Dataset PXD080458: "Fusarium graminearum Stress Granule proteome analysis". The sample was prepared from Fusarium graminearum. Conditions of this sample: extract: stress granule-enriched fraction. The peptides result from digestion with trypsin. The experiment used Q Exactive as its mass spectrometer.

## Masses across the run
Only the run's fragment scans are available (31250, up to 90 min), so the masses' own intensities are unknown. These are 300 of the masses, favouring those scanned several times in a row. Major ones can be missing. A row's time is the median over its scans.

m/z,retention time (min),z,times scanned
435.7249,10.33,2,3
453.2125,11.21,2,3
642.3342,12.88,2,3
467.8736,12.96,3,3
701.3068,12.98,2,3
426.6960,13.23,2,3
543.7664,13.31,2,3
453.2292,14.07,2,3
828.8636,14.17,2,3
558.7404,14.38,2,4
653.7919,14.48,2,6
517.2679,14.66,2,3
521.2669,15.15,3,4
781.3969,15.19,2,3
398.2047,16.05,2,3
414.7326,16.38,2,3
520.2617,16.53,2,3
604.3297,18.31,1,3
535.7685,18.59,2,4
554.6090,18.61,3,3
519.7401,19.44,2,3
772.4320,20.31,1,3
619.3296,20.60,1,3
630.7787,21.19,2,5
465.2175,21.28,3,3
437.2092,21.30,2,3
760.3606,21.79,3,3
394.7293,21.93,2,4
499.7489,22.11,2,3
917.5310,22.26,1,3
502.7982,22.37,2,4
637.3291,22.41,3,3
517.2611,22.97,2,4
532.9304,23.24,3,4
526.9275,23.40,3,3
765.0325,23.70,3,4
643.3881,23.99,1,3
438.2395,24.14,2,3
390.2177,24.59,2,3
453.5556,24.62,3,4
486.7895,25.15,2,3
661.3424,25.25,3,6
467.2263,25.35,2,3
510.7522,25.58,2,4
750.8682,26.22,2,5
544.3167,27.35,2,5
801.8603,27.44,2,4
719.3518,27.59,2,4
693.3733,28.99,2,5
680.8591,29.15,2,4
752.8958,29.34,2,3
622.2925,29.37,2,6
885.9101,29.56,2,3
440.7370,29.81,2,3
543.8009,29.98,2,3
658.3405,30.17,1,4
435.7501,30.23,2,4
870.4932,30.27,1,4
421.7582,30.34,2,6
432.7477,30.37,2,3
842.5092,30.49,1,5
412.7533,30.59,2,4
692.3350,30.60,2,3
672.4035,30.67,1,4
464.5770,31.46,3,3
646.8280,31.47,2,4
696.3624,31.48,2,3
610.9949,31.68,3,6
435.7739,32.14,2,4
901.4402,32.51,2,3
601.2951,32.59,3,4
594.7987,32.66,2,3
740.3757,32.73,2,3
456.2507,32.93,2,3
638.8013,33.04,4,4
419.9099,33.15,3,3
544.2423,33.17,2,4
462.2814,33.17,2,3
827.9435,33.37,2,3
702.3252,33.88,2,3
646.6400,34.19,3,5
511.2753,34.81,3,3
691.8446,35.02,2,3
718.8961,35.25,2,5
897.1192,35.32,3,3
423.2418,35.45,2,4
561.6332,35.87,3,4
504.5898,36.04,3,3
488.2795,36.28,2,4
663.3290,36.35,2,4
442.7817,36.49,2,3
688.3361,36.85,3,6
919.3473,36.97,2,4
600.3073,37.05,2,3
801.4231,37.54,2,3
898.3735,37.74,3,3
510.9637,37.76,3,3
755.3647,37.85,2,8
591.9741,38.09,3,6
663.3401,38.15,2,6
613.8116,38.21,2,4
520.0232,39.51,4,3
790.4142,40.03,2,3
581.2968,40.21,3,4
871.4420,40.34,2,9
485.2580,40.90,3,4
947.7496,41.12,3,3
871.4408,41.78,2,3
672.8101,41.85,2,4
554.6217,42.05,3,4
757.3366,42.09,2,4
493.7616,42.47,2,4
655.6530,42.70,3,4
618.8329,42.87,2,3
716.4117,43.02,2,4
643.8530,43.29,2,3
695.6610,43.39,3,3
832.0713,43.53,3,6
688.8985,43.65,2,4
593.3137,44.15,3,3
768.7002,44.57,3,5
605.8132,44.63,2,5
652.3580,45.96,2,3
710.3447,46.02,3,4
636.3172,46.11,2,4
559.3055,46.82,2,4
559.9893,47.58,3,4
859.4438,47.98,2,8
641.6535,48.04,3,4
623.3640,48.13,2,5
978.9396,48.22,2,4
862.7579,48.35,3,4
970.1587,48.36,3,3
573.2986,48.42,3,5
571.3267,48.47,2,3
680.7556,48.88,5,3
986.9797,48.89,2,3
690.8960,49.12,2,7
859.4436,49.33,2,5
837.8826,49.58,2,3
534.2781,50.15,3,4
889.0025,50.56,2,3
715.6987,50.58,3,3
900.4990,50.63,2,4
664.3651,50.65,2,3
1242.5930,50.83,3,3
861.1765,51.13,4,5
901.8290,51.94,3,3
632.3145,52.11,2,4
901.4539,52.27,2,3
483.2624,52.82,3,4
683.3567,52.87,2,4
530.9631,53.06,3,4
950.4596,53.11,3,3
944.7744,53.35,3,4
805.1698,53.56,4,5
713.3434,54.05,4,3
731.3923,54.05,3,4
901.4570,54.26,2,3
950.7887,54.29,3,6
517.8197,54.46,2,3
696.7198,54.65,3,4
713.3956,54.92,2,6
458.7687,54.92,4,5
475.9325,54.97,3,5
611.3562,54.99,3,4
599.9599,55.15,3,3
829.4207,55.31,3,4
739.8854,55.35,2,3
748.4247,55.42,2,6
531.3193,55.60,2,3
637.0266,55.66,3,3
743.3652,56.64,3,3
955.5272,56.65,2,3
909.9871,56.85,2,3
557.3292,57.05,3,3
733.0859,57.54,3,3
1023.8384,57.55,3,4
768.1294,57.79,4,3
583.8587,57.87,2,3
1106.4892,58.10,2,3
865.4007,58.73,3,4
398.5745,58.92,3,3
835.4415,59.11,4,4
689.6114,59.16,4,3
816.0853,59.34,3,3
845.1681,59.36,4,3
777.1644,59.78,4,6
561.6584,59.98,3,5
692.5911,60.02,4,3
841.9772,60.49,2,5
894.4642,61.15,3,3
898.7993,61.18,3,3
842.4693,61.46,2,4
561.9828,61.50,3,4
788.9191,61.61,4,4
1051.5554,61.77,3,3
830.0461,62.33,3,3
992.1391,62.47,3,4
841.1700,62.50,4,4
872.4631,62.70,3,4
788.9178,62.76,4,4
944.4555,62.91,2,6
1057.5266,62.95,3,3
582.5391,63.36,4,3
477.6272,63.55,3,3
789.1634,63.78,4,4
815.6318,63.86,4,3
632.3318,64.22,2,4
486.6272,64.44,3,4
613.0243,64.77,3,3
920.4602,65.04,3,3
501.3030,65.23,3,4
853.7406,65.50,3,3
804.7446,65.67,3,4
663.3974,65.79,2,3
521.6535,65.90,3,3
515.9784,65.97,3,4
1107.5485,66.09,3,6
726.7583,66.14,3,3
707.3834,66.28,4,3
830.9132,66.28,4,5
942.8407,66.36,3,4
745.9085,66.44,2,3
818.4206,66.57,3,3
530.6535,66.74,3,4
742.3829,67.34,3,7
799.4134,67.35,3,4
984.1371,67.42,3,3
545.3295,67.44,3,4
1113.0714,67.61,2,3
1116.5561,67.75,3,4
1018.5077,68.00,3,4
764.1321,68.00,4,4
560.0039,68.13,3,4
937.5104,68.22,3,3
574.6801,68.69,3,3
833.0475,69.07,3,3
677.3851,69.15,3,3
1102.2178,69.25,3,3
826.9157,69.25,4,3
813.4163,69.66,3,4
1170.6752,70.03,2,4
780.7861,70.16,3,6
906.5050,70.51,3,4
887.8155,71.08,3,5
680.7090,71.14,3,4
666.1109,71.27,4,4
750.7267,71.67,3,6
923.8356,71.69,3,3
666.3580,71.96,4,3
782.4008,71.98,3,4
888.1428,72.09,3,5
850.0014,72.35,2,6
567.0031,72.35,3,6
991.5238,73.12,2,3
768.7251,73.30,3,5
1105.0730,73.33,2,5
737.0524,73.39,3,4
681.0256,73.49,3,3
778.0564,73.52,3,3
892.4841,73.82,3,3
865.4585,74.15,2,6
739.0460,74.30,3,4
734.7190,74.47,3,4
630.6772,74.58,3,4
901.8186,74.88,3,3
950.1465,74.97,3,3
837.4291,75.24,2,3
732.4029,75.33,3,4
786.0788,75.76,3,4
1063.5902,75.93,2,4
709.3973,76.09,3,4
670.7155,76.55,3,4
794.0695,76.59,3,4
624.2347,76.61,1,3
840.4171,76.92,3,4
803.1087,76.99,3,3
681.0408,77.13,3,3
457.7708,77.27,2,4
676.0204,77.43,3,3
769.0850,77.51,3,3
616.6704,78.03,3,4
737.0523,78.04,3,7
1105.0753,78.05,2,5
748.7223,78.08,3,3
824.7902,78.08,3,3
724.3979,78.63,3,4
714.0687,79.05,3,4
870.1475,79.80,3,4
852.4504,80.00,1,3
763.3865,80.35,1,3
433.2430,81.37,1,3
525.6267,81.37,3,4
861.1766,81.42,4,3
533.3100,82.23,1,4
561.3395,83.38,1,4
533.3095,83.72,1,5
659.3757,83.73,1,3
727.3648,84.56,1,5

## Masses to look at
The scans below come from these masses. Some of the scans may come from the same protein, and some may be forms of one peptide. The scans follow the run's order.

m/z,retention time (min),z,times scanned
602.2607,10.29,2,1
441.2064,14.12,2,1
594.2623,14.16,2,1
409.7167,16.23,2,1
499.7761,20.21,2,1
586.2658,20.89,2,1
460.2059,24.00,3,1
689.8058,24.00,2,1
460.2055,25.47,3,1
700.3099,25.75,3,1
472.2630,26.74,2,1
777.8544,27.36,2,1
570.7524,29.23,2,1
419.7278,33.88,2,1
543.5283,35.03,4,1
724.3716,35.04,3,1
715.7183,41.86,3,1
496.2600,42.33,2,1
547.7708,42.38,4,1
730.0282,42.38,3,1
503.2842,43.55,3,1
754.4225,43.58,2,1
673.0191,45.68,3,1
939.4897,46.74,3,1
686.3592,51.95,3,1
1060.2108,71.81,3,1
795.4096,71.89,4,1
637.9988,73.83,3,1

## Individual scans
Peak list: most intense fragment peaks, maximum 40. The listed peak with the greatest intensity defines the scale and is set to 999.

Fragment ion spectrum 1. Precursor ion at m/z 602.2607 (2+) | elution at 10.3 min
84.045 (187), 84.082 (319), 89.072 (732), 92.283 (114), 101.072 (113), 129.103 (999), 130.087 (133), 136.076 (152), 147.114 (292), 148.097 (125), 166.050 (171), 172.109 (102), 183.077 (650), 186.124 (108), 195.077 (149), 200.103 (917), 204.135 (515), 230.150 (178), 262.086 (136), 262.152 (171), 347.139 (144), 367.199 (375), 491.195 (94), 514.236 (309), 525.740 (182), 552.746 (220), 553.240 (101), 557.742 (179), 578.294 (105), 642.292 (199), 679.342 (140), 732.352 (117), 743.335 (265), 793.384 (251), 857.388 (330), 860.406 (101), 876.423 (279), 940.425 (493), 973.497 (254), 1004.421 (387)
Annotated peaks:
ion	m/z
y1-H2O	129.103
b2	200.103
b2-NH3	183.077
y2	204.135
y8-CH4SO	940.425
y8	1004.421
y3	367.199
y7	857.388
K-NH3 immonium	84.082
y4	514.236
y1	147.114
y6	743.335
y7-CH4SO	793.384
y5	642.292
Q-NH3 immonium	84.045
y9-H2O++	557.742
Y immonium	136.076
b3	347.139
y6-CH4SO	679.342
int(M(ox)N)	262.086
y1-NH3	130.087
Q immonium	101.072
y2-H2O	186.124
y5-CH4SO	578.294
a2	172.109
int(QM(ox)NT)	491.195
Rank 1: AQM(ox)NTQM(ox)YGK
Estimated confidence: confident, 99%
Alternatives: none

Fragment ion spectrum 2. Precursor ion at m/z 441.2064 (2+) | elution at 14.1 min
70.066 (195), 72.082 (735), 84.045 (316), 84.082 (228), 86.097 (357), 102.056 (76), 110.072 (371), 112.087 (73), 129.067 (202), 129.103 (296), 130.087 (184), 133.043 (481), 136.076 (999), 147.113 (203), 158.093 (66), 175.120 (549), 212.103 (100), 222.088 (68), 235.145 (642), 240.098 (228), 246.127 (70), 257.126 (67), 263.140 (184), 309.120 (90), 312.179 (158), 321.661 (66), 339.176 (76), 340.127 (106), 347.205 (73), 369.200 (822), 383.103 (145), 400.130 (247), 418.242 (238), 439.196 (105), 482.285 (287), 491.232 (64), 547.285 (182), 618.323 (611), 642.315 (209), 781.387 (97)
Annotated peaks:
ion	m/z
y3	369.200
y1	175.120
C(cam) immonium	133.043
H immonium	110.072
L/I immonium	86.097
a1	84.045
y4	482.285
b3	400.130
b2	240.098
y5	642.315
y2	312.179
b3-NH3	383.103
a2	212.103
R-NH3 immonium	112.087
b2-H2O	222.088
y1-NH3	158.093
y5++	321.661
Rank 1: (pyro)-QQC(cam)LGHR
Estimated confidence: confident, 99%
Alternatives: none

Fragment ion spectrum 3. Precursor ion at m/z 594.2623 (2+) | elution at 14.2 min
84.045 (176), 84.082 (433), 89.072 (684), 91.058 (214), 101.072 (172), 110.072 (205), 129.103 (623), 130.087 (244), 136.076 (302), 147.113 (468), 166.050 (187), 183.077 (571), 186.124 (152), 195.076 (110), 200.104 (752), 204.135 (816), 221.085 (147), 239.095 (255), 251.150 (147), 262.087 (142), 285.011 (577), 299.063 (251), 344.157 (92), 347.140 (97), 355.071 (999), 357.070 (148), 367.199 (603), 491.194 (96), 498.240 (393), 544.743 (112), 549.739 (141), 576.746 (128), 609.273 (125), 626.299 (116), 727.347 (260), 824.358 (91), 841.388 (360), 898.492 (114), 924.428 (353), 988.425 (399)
Against scan 1, this peptide measures about 16.00 Da lighter. The peaks in common include scan 1's b2, b3, y1, y2 and y3. Shifted by that mass: scan 1's y4 to 498.240, y5 to 626.299, y6 to 727.347, y7 to 841.388, y8 to 988.425.
Annotated peaks:
ion	m/z
y2	204.135
b2	200.104
y1-H2O	129.103
y3	367.199
b2-NH3	183.077
y1	147.113
K-NH3 immonium	84.082
y8	988.425
y4	498.240
y7	841.388
y8-CH4SO	924.428
Y immonium	136.076
y6	727.347
y1-NH3	130.087
Q-NH3 immonium	84.045
Q immonium	101.072
y2-H2O	186.124
int(M(ox)N)	262.087
y9-H2O++	549.739
y5-NH3	609.273
y5	626.299
b3	347.140
int(QM(ox)NT)	491.194
int(NTQ)	344.157
y7-NH3	824.358
Rank 1: AQM(ox)NTQMYGK
Estimated confidence: confident, 99%
Alternatives: none

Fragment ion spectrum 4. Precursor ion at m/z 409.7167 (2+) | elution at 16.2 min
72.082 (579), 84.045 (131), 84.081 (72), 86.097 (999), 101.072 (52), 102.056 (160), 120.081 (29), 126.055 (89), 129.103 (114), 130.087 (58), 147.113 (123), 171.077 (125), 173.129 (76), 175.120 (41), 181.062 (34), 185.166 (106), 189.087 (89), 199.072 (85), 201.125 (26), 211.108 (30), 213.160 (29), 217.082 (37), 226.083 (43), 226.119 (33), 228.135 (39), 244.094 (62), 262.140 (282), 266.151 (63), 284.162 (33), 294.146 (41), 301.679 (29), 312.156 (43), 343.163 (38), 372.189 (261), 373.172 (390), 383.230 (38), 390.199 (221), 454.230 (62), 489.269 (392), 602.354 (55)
Annotated peaks:
ion	m/z
L/I immonium	86.097
V immonium	72.082
y4	489.269
y3-NH3	373.172
y2	262.140
y3-H2O	372.189
y3	390.199
a1	102.056
E-H2O immonium	84.045
y1	147.113
y1-H2O	129.103
int(LV-CO)	185.166
a2	189.087
b2-H2O	199.072
int(SL-CO)	173.129
K-NH3 immonium	84.081
int(QD)	244.094
y1-NH3	130.087
y5	602.354
Q immonium	101.072
b3-H2O	312.156
int(VQ)	228.135
int(VQD)	343.163
b2	217.082
y5++	301.679
int(LV)	213.160
int(SL)	201.125
Rank 1: ESLVQDK
Estimated confidence: confident, 99%
Alternatives: none

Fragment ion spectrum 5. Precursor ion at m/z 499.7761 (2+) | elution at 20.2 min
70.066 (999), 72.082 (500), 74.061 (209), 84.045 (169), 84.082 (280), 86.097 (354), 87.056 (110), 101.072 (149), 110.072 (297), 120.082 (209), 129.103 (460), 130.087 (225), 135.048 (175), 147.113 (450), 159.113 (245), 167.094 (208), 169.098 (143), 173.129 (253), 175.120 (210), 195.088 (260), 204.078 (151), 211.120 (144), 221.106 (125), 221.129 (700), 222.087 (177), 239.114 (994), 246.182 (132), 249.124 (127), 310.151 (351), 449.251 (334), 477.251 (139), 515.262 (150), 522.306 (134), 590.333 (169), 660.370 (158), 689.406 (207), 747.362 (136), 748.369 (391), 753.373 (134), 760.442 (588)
Annotated peaks:
ion	m/z
b2	239.114
y7	760.442
V immonium	72.082
y1-H2O	129.103
y1	147.113
L/I immonium	86.097
b3	310.151
y8++	449.251
H immonium	110.072
K-NH3 immonium	84.082
y1-NH3	130.087
a1	74.061
y6	689.406
y5	590.333
a2	211.120
y4	477.251
b7	753.373
b5	522.306
y2	246.182
b2-H2O	221.106
Rank 1: THAVLC(cam)AVK
Estimated confidence: confident, 99%
Alternatives: none

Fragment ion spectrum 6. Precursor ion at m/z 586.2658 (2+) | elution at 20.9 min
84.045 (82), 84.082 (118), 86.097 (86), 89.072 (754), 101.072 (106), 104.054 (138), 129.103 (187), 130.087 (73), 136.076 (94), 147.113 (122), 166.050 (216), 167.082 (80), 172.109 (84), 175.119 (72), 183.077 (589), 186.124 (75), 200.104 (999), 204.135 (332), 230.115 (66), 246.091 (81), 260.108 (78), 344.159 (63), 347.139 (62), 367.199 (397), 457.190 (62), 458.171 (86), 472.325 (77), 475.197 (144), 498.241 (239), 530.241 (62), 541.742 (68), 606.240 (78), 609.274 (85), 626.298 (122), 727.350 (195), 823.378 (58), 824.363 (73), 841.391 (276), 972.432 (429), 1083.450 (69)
Relative to scan 3, the neutral mass is about 15.99 Da lighter. The peaks in common include that scan's b2, y1, y2, y3, y4, y5, y6 and y7. Shifted by that mass: scan 3's y8 to 972.432.
Annotated peaks:
ion	m/z
b2	200.104
b2-NH3	183.077
y8	972.432
y3	367.199
y2	204.135
y7	841.391
y4	498.241
y6	727.350
y1-H2O	129.103
int(QMNT)	475.197
M immonium	104.054
y1	147.113
y5	626.298
K-NH3 immonium	84.082
Q immonium	101.072
Y immonium	136.076
y5-NH3	609.274
a2	172.109
Q-NH3 immonium	84.045
int(MN)	246.091
int(QM)	260.108
y2-H2O	186.124
y1-NH3	130.087
y7-NH3	824.363
y9-H2O++	541.742
int(TQ)	230.115
int(NTQ)	344.159
int(MNT)	347.139
y7-H2O	823.378
Rank 1: AQMNTQMYGK
Estimated confidence: confident, 99%
Alternatives: none

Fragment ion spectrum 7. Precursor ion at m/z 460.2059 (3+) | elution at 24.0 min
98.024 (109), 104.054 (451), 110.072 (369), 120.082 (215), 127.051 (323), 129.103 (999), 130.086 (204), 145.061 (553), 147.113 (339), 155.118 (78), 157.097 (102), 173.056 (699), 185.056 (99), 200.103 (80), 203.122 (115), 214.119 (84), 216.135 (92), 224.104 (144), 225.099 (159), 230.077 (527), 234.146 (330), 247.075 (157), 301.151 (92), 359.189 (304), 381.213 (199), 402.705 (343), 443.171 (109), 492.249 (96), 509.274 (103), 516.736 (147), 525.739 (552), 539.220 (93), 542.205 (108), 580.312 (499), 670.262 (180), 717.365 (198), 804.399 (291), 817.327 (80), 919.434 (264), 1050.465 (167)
Annotated peaks:
ion	m/z
y1-H2O	129.103
b2	173.056
a2	145.061
y9++	525.739
b3	230.077
y5	580.312
M immonium	104.054
H immonium	110.072
y7++	402.705
y1	147.113
y2	234.146
y6++	359.189
y7	804.399
y8	919.434
F immonium	120.082
y1-NH3	130.086
y3	381.213
y6	717.365
y9	1050.465
int(SH)	225.099
int(MD)	247.075
y9-H2O++	516.736
y4	509.274
int(GV)	157.097
y4-NH3	492.249
y2-H2O	216.135
int(GGV)	214.119
int(AQ)	200.103
Rank 1: DGGVMDSHAQFSK
Estimated confidence: confident, 99%
Alternatives: none

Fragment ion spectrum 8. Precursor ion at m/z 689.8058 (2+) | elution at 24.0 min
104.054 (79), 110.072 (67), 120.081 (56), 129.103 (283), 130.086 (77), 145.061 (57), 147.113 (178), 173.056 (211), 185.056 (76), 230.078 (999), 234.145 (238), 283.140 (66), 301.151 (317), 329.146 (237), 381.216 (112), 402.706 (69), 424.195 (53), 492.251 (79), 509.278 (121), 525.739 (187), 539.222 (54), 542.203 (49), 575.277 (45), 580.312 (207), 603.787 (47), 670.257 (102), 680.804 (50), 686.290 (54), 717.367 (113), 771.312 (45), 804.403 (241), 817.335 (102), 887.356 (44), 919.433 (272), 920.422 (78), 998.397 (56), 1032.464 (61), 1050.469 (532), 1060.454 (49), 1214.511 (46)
Same neutral mass as scan 7, at another charge and at about the same time. The peaks in common include scan 7's y4, y5, y6, y7, y7++, y8, y9 and y9++.
Annotated peaks:
ion	m/z
b3	230.078
y9	1050.469
a4	301.151
y1-H2O	129.103
y8	919.433
y7	804.403
y2	234.145
b4	329.146
b2	173.056
y5	580.312
y9++	525.739
y1	147.113
y4	509.278
y6	717.367
y3	381.216
M immonium	104.054
y4-NH3	492.251
y1-NH3	130.086
y7++	402.706
H immonium	110.072
y9-H2O	1032.464
a2	145.061
b10	998.397
F immonium	120.081
int(SHAQ)	424.195
precursor-H2O++	680.804
y11++	603.787
y10++	575.277
Rank 1: DGGVMDSHAQFSK
Estimated confidence: confident, 99%
Alternatives: none

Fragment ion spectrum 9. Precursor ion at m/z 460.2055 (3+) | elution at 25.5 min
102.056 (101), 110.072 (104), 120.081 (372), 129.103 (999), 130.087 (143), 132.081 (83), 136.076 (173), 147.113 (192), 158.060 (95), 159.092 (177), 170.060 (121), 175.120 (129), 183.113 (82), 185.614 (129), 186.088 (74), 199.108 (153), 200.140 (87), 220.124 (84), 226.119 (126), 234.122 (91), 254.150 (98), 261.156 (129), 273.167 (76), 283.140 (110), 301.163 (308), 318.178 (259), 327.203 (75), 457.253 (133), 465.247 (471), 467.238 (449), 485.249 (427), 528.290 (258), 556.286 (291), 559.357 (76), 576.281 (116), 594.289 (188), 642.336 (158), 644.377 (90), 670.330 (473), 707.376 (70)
Annotated peaks:
ion	m/z
y1-H2O	129.103
F immonium	120.081
y1	147.113
y1-NH3	130.087
H immonium	110.072
Rank 1: DGGVMDSHAQFSK
Estimated confidence: possible, 60%
Alternatives: none

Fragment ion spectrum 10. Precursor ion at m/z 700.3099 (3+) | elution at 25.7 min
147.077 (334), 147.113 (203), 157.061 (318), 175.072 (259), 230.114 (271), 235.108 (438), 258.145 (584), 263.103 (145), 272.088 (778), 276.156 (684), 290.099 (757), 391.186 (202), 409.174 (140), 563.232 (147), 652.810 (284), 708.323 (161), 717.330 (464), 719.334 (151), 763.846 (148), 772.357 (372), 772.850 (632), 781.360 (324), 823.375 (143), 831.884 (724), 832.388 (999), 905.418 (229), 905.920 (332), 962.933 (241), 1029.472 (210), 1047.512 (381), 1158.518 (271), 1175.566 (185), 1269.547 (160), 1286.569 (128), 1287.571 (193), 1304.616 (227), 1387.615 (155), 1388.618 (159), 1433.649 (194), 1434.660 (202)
Annotated peaks:
ion	m/z
y14++ isotope	832.388
b3-H2O	272.088
b3	290.099
y14++	831.884
y2	276.156
y13-NH3++	772.850
y2-H2O	258.145
y12++	717.330
int(DF-CO)	235.108
y9	1047.512
y13-H2O++	772.357
a2	147.077
y15++ isotope	905.920
y13++	781.360
b2-H2O	157.061
y11++	652.810
int(TQ)	230.114
b2	175.072
y16++	962.933
y15++	905.418
y11	1304.616
y1	147.113
y3	391.186
y12 isotope	1434.660
y12	1433.649
y10	1175.566
y12-H2O++	708.323
y6	719.334
y5	563.232
int(DF)	263.103
y14-NH3++	823.375
Rank 1: SSDFTQEEQSQLRGDDEK
Estimated confidence: confident, 99%
Alternatives: none

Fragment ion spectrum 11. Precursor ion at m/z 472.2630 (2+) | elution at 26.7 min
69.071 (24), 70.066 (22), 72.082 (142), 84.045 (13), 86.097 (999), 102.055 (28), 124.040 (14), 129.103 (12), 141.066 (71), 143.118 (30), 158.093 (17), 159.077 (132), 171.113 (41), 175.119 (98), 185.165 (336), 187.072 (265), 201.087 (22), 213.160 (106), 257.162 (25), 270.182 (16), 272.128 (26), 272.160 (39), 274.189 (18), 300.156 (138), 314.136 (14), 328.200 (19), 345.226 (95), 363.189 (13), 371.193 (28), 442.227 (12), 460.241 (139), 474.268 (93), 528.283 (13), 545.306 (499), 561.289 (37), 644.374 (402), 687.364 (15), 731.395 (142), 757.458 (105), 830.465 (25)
Annotated peaks:
ion	m/z
L/I immonium	86.097
y5	545.306
y6	644.374
int(IV-CO)	185.165
b2	187.072
V immonium	72.082
b3	300.156
a2	159.077
int(IV)	213.160
y7	757.458
y1	175.119
y3	345.226
y4	474.268
int(VA)	171.113
a3	272.160
int(VA-CO)	143.118
E immonium	102.055
int(VAEA)	371.193
y2-NH3	257.162
int(AE)	201.087
y3-NH3	328.200
y2	274.189
y1-NH3	158.093
E-H2O immonium	84.045
y5-NH3	528.283
Rank 1: GEIVAEAVR
Estimated confidence: confident, 99%
Alternatives: none

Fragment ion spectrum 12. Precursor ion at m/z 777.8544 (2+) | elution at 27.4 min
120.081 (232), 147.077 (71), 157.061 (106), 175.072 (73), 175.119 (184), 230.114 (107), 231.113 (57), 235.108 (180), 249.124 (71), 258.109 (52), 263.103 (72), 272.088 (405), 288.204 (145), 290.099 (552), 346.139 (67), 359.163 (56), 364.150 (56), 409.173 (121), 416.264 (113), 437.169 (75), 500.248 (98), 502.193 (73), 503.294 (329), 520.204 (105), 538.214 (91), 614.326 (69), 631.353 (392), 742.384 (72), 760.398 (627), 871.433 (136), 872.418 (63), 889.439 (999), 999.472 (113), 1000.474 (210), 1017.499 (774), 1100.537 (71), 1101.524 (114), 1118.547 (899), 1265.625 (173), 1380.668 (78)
Against scan 10, the neutral mass is about 544.21 Da lighter. The peaks in common include scan 10's b2 and b3. Moved by the same mass: scan 10's y6 to 175.119 (y1 here), y9 to 503.294 (y4 here), y10 to 631.353 (y5 here), y11 to 760.398 (y6 here), y12 to 889.439 (y7 here).
Annotated peaks:
ion	m/z
y7	889.439
y9	1118.547
y8	1017.499
y6	760.398
b3	290.099
b3-H2O	272.088
y5	631.353
y4	503.294
F immonium	120.081
y8-NH3	1000.474
y1	175.119
int(DF-CO)	235.108
y10	1265.625
y2	288.204
y7-H2O	871.433
a4	409.173
y9-NH3	1101.524
y3	416.264
int(TQ)	230.114
b2-H2O	157.061
b5-H2O	520.204
y8-H2O++	500.248
b5	538.214
b4	437.169
b2	175.072
int(DF)	263.103
y6-H2O	742.384
int(FT)	249.124
y9-H2O	1100.537
a2	147.077
y5-NH3	614.326
int(DFT-H2O)	346.139
y7-NH3	872.418
int(FT-H2O)	231.113
int(DFT)	364.150
int(QE)	258.109
Rank 1: SSDFTQEEQSQLR
Estimated confidence: confident, 99%
Alternatives: none

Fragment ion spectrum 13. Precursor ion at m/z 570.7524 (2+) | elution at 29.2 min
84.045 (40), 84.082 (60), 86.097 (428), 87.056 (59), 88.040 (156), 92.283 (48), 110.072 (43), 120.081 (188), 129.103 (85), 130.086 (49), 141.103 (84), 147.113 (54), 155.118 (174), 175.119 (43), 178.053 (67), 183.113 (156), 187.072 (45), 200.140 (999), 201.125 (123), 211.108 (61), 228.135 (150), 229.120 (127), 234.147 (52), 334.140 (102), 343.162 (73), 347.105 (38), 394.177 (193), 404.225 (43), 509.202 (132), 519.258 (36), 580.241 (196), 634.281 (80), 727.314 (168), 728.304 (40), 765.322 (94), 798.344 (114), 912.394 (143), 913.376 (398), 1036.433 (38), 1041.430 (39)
Annotated peaks:
ion	m/z
a2	200.140
L/I immonium	86.097
y8	913.376
y5	580.241
y3	394.177
F immonium	120.081
y6	727.314
D immonium	88.040
b2	228.135
y4	509.202
int(ID)	229.120
int(ID-CO)	201.125
y7	798.344
int(DAF)	334.140
y1-H2O	129.103
b3	343.162
b2-NH3	211.108
K-NH3 immonium	84.082
a1	87.056
y1	147.113
y2	234.147
y1-NH3	130.086
int(DA)	187.072
int(ADC(cam))	347.105
Rank 1: NIDAFADC(cam)SK
Estimated confidence: confident, 99%
Alternatives: none

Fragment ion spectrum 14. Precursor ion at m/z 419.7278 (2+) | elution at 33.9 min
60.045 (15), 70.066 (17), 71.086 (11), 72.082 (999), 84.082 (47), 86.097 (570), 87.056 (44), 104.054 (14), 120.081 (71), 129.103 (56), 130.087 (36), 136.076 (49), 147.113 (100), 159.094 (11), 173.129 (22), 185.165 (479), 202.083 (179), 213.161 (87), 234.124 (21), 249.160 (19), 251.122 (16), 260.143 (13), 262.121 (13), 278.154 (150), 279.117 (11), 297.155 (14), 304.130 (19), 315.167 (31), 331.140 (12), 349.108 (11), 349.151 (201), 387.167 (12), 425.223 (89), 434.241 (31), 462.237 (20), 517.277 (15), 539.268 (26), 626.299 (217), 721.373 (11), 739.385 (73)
Annotated peaks:
ion	m/z
V immonium	72.082
L/I immonium	86.097
a2	185.165
y5	626.299
int(SNF)	349.151
int(SN)	202.083
y2	278.154
y1	147.113
y3	425.223
b2	213.161
y6	739.385
F immonium	120.081
y1-H2O	129.103
K-NH3 immonium	84.082
N immonium	87.056
y1-NH3	130.087
int(LSN)	315.167
y4	539.268
int(NF-CO)	234.124
int(LSNF)	462.237
int(FM-CO)	251.122
S immonium	60.045
int(LSN-H2O)	297.155
M immonium	104.054
y2-H2O	260.143
int(NF)	262.121
int(SNF-H2O)	331.140
int(FM)	279.117
y6-H2O	721.373
Rank 1: VLSNFMK
Estimated confidence: confident, 99%
Alternatives: none

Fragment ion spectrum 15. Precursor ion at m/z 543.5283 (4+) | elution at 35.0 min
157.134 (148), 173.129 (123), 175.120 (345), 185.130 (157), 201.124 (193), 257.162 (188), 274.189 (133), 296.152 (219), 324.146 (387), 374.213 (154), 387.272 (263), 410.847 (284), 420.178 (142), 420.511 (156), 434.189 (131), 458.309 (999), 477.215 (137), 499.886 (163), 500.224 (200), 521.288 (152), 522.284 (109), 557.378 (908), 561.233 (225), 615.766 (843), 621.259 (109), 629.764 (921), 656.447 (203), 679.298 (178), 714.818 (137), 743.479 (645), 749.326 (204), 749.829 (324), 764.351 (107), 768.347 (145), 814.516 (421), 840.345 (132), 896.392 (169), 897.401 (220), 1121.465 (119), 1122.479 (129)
Annotated peaks:
ion	m/z
y4	458.309
b10++	629.764
y5	557.378
y7	743.479
y8	814.516
b2	324.146
y1	175.120
b13-H2O++ isotope	749.829
y3	387.272
b9++	561.233
a2	296.152
b13-H2O++	749.326
y6	656.447
y2-NH3	257.162
b11++	679.298
int(AI)	185.130
b10+++ isotope	420.511
int(AI-CO)	157.134
b10+++	420.178
b12++	714.818
y2	274.189
b6	840.345
b9	1121.465
Rank 1: HWQMQEHSGHVASVVAIVR
Estimated confidence: confident, 99%
Alternatives: none

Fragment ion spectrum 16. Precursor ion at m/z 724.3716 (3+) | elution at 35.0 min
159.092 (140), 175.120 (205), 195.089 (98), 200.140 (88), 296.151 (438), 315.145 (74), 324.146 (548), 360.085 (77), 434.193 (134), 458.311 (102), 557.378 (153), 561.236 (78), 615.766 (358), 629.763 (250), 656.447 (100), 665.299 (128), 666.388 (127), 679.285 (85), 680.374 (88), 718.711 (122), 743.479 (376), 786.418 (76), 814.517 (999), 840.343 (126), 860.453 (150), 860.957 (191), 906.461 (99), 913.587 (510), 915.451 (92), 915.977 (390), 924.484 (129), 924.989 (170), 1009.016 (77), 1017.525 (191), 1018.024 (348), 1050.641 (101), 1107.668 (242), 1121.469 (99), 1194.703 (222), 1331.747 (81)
Same neutral mass as scan 15, in a different charge state and at about the same time. Shared peaks include scan 15's b9++, b10++, y1, y4, y5, y6, y7 and y8.
Annotated peaks:
ion	m/z
y8	814.517
b2	324.146
y9	913.587
a2	296.151
y17-NH3++	915.977
y7	743.479
y18++ isotope	1018.024
b10++	629.763
y11	1107.668
y12	1194.703
y1	175.120
y16++ isotope	860.957
y18++	1017.525
y17++ isotope	924.989
y5	557.378
y16++	860.453
W immonium	159.092
b3-H2O	434.193
y17++	924.484
y13++	666.388
b6	840.343
y4	458.311
y10	1050.641
y6	656.447
b9	1121.469
int(GH)	195.089
y13	1331.747
b9++	561.236
y18-NH3++	1009.016
y15-NH3++	786.418
int(WQ)	315.145
Rank 1: HWQMQEHSGHVASVVAIVR
Estimated confidence: confident, 99%
Alternatives: none

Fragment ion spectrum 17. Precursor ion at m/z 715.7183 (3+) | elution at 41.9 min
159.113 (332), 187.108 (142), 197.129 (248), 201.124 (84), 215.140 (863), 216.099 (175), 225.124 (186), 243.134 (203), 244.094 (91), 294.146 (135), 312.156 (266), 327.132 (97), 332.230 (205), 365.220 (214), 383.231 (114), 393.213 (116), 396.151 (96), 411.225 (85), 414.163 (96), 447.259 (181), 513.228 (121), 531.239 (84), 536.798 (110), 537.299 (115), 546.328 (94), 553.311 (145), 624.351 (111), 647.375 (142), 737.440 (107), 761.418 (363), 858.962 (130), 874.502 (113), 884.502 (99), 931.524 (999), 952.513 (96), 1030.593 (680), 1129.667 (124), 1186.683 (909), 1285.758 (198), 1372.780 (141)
Annotated peaks:
ion	m/z
y9	931.524
y12	1186.683
a2	215.140
y10	1030.593
y7	761.418
int(SV-CO)	159.113
b3-H2O	312.156
y3	332.230
b2	243.134
y13	1285.758
b2-H2O	225.124
y4	447.259
int(NT)	216.099
y6	647.375
int(SV)	187.108
y14	1372.780
y17++	858.962
y11	1129.667
y8	874.502
y5	546.328
int(EN)	244.094
b4-H2O	411.225
int(LS)	201.124
Rank 1: ELSVENTSVGVVGINTVDGKK
Estimated confidence: confident, 99%
Alternatives: none

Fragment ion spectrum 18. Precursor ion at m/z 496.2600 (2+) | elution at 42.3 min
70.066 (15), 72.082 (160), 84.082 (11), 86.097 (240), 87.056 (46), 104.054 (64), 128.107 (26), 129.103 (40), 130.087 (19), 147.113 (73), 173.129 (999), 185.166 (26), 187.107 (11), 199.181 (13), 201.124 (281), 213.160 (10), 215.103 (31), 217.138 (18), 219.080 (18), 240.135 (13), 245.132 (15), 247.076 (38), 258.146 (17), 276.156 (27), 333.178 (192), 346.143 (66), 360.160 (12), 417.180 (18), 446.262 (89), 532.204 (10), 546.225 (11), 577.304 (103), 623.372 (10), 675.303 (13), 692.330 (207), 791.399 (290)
Annotated peaks:
ion	m/z
a2	173.129
y7	791.399
b2	201.124
L/I immonium	86.097
y6	692.330
y3	333.178
V immonium	72.082
y5	577.304
y4	446.262
y1	147.113
int(VDM)	346.143
M immonium	104.054
y1-H2O	129.103
int(DM)	247.076
int(VD)	215.103
y2	276.156
int(LV-CO)	185.166
y1-NH3	130.087
int(DM-CO)	219.080
int(MI-CO)	217.138
int(DMIG)	417.180
y2-H2O	258.146
int(MI)	245.132
y6-NH3	675.303
int(DMI)	360.160
K-NH3 immonium	84.082
int(VD-CO)	187.107
int(LV)	213.160
Rank 1: SLVDMIGEK
Estimated confidence: confident, 99%
Alternatives: none

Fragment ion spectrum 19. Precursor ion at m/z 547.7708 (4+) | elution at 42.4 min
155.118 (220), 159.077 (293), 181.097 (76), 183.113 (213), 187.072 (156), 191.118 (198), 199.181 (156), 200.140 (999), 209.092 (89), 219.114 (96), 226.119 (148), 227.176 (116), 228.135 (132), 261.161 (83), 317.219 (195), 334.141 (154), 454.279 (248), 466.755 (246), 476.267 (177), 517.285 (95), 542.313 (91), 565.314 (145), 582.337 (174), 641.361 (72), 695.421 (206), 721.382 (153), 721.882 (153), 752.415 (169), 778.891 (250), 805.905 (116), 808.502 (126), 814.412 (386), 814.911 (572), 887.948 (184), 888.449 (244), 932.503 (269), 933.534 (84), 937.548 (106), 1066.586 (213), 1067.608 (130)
Annotated peaks:
ion	m/z
a2	200.140
y14++ isotope	814.911
y14++	814.412
int(DA-CO)	159.077
y13++	778.891
y4	454.279
y15++ isotope	888.449
y9	1066.586
y6	695.421
int(AF-CO)	191.118
y3	317.219
y15++	887.948
y5	582.337
int(LI-CO)	199.181
int(DA)	187.072
int(DAF)	334.141
y12++ isotope	721.882
y12++	721.382
y5-NH3	565.314
b2	228.135
y7	808.502
int(LI)	227.176
y14-NH3++	805.905
y8	937.548
int(AF)	219.114
y11++	641.361
Rank 1: NIDAFADC(cam)SKEELIQHGLK
Estimated confidence: confident, 99%
Alternatives: none

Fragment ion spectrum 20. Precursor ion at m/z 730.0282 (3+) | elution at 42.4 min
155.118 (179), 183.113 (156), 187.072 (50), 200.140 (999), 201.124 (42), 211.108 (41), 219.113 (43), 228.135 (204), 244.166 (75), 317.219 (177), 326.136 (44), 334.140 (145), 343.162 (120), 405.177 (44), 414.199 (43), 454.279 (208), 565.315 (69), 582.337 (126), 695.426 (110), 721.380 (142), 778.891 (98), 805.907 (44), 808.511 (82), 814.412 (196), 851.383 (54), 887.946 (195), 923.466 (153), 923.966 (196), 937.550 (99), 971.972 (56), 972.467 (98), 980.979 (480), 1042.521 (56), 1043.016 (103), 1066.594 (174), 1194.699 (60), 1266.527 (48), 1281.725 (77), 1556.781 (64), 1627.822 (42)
The same neutral mass as scan 19, in a different charge state and at about the same time. Shared peaks include scan 19's y6, y7, y8, y9, y12++, y13++, y14++ and y15++.
Annotated peaks:
ion	m/z
a2	200.140
y17++	980.979
y4	454.279
b2	228.135
y14++	814.412
y16++ isotope	923.966
y15++	887.946
y3	317.219
y9	1066.594
y16++	923.466
int(DAF)	334.140
y12++	721.380
y5	582.337
b3	343.162
y6	695.426
y8	937.550
y17-NH3++	972.467
y13++	778.891
y7	808.511
y11	1281.725
y5-NH3	565.315
y13	1556.781
y10	1194.699
y17-H2O++	971.972
int(DA)	187.072
b3-NH3	326.136
int(DAFA)	405.177
y14-NH3++	805.907
int(AF)	219.113
b4	414.199
y14	1627.822
b2-NH3	211.108
Rank 1: NIDAFADC(cam)SKEELIQHGLK
Estimated confidence: confident, 99%
Alternatives: none

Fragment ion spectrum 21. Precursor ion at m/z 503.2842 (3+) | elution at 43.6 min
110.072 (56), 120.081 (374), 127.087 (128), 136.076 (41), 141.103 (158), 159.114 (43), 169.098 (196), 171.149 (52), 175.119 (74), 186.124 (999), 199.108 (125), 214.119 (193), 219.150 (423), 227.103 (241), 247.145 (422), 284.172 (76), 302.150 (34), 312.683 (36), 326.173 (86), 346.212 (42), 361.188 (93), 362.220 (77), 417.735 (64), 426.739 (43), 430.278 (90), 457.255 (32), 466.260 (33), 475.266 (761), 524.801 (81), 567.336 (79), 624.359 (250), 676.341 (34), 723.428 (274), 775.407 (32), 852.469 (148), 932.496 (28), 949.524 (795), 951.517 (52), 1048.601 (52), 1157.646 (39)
Annotated peaks:
ion	m/z
a2	186.124
y9	949.524
y9++	475.266
int(VF-CO)	219.150
int(VF)	247.145
F immonium	120.081
y7	723.428
y6	624.359
int(PE)	227.103
b2	214.119
y8	852.469
int(PE-CO)	199.108
b3	361.188
y4	430.278
int(VPE)	326.173
y10++	524.801
y5	567.336
y7++	362.220
y5++	284.172
y1	175.119
y8-H2O++	417.735
H immonium	110.072
y10	1048.601
y8++	426.739
int(VFV)	346.212
y6++	312.683
y9-H2O++	466.260
y9-NH3	932.496
Rank 1: NVFVVPEVGHGVVR
Estimated confidence: confident, 99%
Alternatives: none

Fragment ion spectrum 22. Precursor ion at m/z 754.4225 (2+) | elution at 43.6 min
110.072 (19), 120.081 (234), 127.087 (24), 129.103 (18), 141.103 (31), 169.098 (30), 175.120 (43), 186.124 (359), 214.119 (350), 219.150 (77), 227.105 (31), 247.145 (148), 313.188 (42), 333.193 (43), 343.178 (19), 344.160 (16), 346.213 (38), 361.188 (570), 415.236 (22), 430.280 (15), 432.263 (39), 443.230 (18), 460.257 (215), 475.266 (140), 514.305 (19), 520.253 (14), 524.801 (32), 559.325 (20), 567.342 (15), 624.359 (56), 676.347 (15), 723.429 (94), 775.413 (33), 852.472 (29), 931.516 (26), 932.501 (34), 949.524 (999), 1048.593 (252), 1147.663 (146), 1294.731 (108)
The same neutral mass as scan 21, in a different charge state and at about the same time. The peaks in common include scan 21's y5, y6, y7, y8, y9, y9++, y10 and y10++.
Annotated peaks:
ion	m/z
y9	949.524
b3	361.188
a2	186.124
b2	214.119
y10	1048.593
F immonium	120.081
b4	460.257
int(VF)	247.145
y11	1147.663
y9++	475.266
y12	1294.731
y7	723.429
int(VF-CO)	219.150
y6	624.359
y1	175.120
a3	333.193
a4	432.263
int(VFV)	346.213
y9-NH3	932.501
y10++	524.801
int(PE)	227.105
y8	852.472
y9-H2O	931.516
b5	559.325
b3-H2O	343.178
H immonium	110.072
b4-NH3	443.230
b3-NH3	344.160
y4	430.280
y5	567.342
int(PEVGH)	520.253
Rank 1: NVFVVPEVGHGVVR
Estimated confidence: confident, 99%
Alternatives: none

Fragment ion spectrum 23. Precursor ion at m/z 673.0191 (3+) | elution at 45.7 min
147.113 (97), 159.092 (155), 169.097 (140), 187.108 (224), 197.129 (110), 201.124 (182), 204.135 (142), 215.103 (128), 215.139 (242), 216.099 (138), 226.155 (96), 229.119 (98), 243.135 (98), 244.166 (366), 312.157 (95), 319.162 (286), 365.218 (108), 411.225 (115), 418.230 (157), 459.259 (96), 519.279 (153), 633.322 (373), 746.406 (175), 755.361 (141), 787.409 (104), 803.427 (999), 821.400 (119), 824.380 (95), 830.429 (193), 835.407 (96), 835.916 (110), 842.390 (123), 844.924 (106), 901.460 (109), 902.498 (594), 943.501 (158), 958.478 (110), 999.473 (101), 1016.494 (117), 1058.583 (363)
Against scan 17, the neutral mass is about 128.10 Da lighter. Shared peaks include that scan's b2. Moved by the same mass: scan 17's y3 to 204.135 (y2 here), y4 to 319.162 (y3 here), y5 to 418.230 (y4 here), y6 to 519.279 (y5 here), y7 to 633.322 (y6 here).
Annotated peaks:
ion	m/z
y8	803.427
y9	902.498
y6	633.322
y11	1058.583
y3	319.162
a2	215.139
y2-NH3	187.108
int(LS)	201.124
y7	746.406
y4	418.230
y5	519.279
y2	204.135
b7-H2O	755.361
int(NT)	216.099
int(VD)	215.103
b8-H2O	842.390
b10	1016.494
b4-H2O	411.225
b10-NH3	999.473
int(VE)	229.119
b2	243.135
y1	147.113
b3-H2O	312.157
Rank 1: ELSVENTSVGVVGINTVDGK
Estimated confidence: confident, 99%
Alternatives: none

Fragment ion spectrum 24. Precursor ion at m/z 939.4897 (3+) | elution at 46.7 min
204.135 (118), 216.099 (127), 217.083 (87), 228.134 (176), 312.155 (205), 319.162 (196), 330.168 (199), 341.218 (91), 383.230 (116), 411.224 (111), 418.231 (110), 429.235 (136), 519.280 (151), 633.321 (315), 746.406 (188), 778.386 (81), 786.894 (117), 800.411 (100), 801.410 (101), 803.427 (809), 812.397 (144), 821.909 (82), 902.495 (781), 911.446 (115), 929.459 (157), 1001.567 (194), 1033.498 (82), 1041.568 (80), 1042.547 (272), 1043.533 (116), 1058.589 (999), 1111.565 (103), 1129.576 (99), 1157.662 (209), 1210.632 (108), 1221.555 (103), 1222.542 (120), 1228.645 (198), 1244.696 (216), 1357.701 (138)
Relative to scan 23, this peptide measures about 799.41 Da heavier. Shared peaks include that scan's y3, y4, y5, y6, y7, y8, y9 and y11. Shifted by that mass: scan 23's b2 to 1042.547 (b9 here).
Annotated peaks:
ion	m/z
y11	1058.589
y8	803.427
y9	902.495
y6	633.321
b9	1042.547
y13	1244.696
y12	1157.662
b3-H2O	312.155
b3	330.168
b11	1228.645
y3	319.162
y10	1001.567
y7	746.406
int(VQ)	228.134
b8	929.459
y5	519.280
b12	1357.701
b4	429.235
int(NT)	216.099
y2	204.135
b14++	786.894
b8-H2O	911.446
b4-H2O	411.224
y4	418.231
b11-H2O	1210.632
b10-H2O	1111.565
b7 isotope	801.410
b7	800.411
b10	1129.576
int(LVQ)	341.218
b2	217.083
b14-NH3++	778.386
y11-NH3	1041.568
Rank 1: ESLVQDKELSVENTSVGVVGINTVDGK
Estimated confidence: confident, 99%
Alternatives: none

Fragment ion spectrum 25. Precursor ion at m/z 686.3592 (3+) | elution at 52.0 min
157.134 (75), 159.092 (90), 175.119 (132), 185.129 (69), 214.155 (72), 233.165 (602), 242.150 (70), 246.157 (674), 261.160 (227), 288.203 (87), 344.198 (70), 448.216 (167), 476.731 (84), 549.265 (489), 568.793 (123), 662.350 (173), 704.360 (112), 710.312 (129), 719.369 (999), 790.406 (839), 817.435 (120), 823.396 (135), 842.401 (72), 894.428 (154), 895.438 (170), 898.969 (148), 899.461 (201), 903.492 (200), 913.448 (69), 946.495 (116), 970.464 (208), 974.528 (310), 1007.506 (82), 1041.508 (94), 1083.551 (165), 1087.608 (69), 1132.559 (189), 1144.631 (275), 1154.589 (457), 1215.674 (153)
Annotated peaks:
ion	m/z
y7	719.369
y8	790.406
y2	246.157
a2	233.165
y5	549.265
b11	1154.589
y10	974.528
y12	1144.631
b2	261.160
b9	970.464
y9	903.492
y6	662.350
b8-H2O	895.438
y4	448.216
b10	1083.551
y13	1215.674
y18++	898.969
y1	175.119
b11-H2O++	568.793
b9-H2O++	476.731
int(IA-CO)	157.134
b7	842.401
b3-H2O	344.198
int(AGI)	242.150
b8	913.448
y11	1087.608
int(IA)	185.129
Rank 1: LFTVDEHAGIAIAGLTSDAR
Estimated confidence: confident, 99%
Alternatives: none

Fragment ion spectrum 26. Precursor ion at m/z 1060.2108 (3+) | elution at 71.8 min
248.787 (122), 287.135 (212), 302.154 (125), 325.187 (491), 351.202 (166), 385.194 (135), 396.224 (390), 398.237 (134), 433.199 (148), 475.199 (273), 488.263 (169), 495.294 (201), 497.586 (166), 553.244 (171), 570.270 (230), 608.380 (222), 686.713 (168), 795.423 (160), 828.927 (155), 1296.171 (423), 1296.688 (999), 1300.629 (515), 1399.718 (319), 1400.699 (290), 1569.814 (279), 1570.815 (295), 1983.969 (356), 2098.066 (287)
Annotated peaks:
ion	m/z
y11	1300.629
int(IPN)	325.187
y24++	1296.171
int(PNLA)	396.224
y18	1983.969
y12	1399.718
y14 isotope	1570.815
y14	1569.814
b5	475.199
b6-H2O	570.270
int(PNLAVL)	608.380
b3	287.135
int(PNLAV)	495.294
y4	488.263
y3	351.202
int(NLAV)	398.237
int(MGI)	302.154
Rank 1: ASQMGIPNLAVLGELDGLVNAQQLEEHGFK
Estimated confidence: probable, 90%
Alternatives: none

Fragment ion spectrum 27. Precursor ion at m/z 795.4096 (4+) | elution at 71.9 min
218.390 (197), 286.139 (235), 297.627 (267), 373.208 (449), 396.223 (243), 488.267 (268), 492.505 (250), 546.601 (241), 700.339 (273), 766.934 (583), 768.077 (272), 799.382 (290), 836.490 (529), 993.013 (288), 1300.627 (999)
Annotated peaks:
ion	m/z
y11	1300.627
b8	799.382
y12++	700.339
y4	488.267
int(PNLA)	396.223
int(LDG)	286.139
Rank 1: ASQMGIPNLAVLGELDGLVNAQQLEEHGFK
Estimated confidence: possible, 60%
Alternatives: none

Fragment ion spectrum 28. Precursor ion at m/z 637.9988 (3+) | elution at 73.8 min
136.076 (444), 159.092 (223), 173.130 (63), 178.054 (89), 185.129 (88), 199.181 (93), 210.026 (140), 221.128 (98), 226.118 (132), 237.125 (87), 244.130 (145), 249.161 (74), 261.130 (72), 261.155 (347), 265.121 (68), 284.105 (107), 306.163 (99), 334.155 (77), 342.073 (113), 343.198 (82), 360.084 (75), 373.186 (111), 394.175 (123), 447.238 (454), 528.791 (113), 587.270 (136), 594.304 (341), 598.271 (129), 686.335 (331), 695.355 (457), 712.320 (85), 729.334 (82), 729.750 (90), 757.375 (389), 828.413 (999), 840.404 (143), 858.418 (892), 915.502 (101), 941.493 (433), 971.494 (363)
Annotated peaks:
ion	m/z
b8	828.413
y6	858.418
y5	695.355
y3	447.238
Y immonium	136.076
b9	941.493
b7	757.375
y7	971.494
y2	261.155
y4	594.304
b6	686.335
W immonium	159.092
b2	244.130
y6-H2O	840.404
b5	587.270
b2-H2O	226.118
int(YTFW)	598.271
int(FW-CO)	306.163
int(AL)	185.129
int(YT-CO)	237.125
b3	343.198
int(FW)	334.155
int(YT)	265.121
Rank 1: DKVDEVAALIYTFWNK
Estimated confidence: confident, 99%
Alternatives: none

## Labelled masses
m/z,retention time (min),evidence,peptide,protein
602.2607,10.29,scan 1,AQM(ox)NTQM(ox)YGK,Proteasome subunit alpha type (A0A2H3HR05)
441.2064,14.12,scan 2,(pyro)-QQC(cam)LGHR,Proteasome subunit alpha type (A0A2H3HR05)
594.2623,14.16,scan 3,AQM(ox)NTQMYGK,Proteasome subunit alpha type (A0A2H3HR05)
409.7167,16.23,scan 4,ESLVQDK,Proteasome subunit alpha type (A0A2H3HR05)
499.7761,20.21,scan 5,THAVLC(cam)AVK,Proteasome subunit alpha type (A0A2H3HR05)
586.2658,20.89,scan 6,AQMNTQMYGK,Proteasome subunit alpha type (A0A2H3HR05)
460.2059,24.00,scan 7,DGGVMDSHAQFSK,AB hydrolase-1 domain-containing protein (A0A4E9E572)
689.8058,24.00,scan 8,DGGVMDSHAQFSK,AB hydrolase-1 domain-containing protein (A0A4E9E572)
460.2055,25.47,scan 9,DGGVMDSHAQFSK (uncertain),"AB hydrolase-1 domain-containing protein (A0A4E9E572), if the peptide is right"
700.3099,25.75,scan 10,SSDFTQEEQSQLRGDDEK,AB hydrolase-1 domain-containing protein (A0A4E9E572)
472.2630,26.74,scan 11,GEIVAEAVR,AB hydrolase-1 domain-containing protein (A0A4E9E572)
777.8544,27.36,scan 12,SSDFTQEEQSQLR,AB hydrolase-1 domain-containing protein (A0A4E9E572)
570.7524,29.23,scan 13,NIDAFADC(cam)SK,Proteasome subunit alpha type (A0A2H3HR05)
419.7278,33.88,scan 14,VLSNFMK,Proteasome subunit alpha type (A0A2H3HR05)
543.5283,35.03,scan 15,HWQMQEHSGHVASVVAIVR,AB hydrolase-1 domain-containing protein (A0A4E9E572)
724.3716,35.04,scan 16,HWQMQEHSGHVASVVAIVR,AB hydrolase-1 domain-containing protein (A0A4E9E572)
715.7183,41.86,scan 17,ELSVENTSVGVVGINTVDGKK,Proteasome subunit alpha type (A0A2H3HR05)
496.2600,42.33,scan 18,SLVDMIGEK,Proteasome subunit alpha type (A0A2H3HR05)
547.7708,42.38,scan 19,NIDAFADC(cam)SKEELIQHGLK,Proteasome subunit alpha type (A0A2H3HR05)
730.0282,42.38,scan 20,NIDAFADC(cam)SKEELIQHGLK,Proteasome subunit alpha type (A0A2H3HR05)
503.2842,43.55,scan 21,NVFVVPEVGHGVVR,AB hydrolase-1 domain-containing protein (A0A4E9E572)
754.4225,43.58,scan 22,NVFVVPEVGHGVVR,AB hydrolase-1 domain-containing protein (A0A4E9E572)
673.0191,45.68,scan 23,ELSVENTSVGVVGINTVDGK,Proteasome subunit alpha type (A0A2H3HR05)
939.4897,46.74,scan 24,ESLVQDKELSVENTSVGVVGINTVDGK,Proteasome subunit alpha type (A0A2H3HR05)
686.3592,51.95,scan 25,LFTVDEHAGIAIAGLTSDAR,Proteasome subunit alpha type (A0A2H3HR05)
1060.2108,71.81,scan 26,ASQMGIPNLAVLGELDGLVNAQQLEEHGFK,AB hydrolase-1 domain-containing protein (A0A4E9E572)
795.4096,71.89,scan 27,ASQMGIPNLAVLGELDGLVNAQQLEEHGFK (uncertain),"AB hydrolase-1 domain-containing protein (A0A4E9E572), if the peptide is right"
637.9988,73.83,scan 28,DKVDEVAALIYTFWNK,AB hydrolase-1 domain-containing protein (A0A4E9E572)

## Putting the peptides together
- Scans 1, 2, 3, 4, 5, 6, 13, 14, 17, 18, 19, 20, 23, 24 and 25: 12 peptides of Proteasome subunit alpha type (FUG_LOCUS337035, A0A2H3HR05, Gibberella zeae). These scans cover residues 42-50, 63-96, 107-125, 175-193 and 197-224 of its 263 residues.
- Scans 7, 8, 10, 11, 12, 15, 16, 21, 22, 26 and 28: 8 peptides of AB hydrolase-1 domain-containing protein (FUG_LOCUS402510, A0A4E9E572, Gibberella zeae). These scans cover residues 174-191 and 219-319 of its 322 residues. Scans 9 and 27 may belong here too.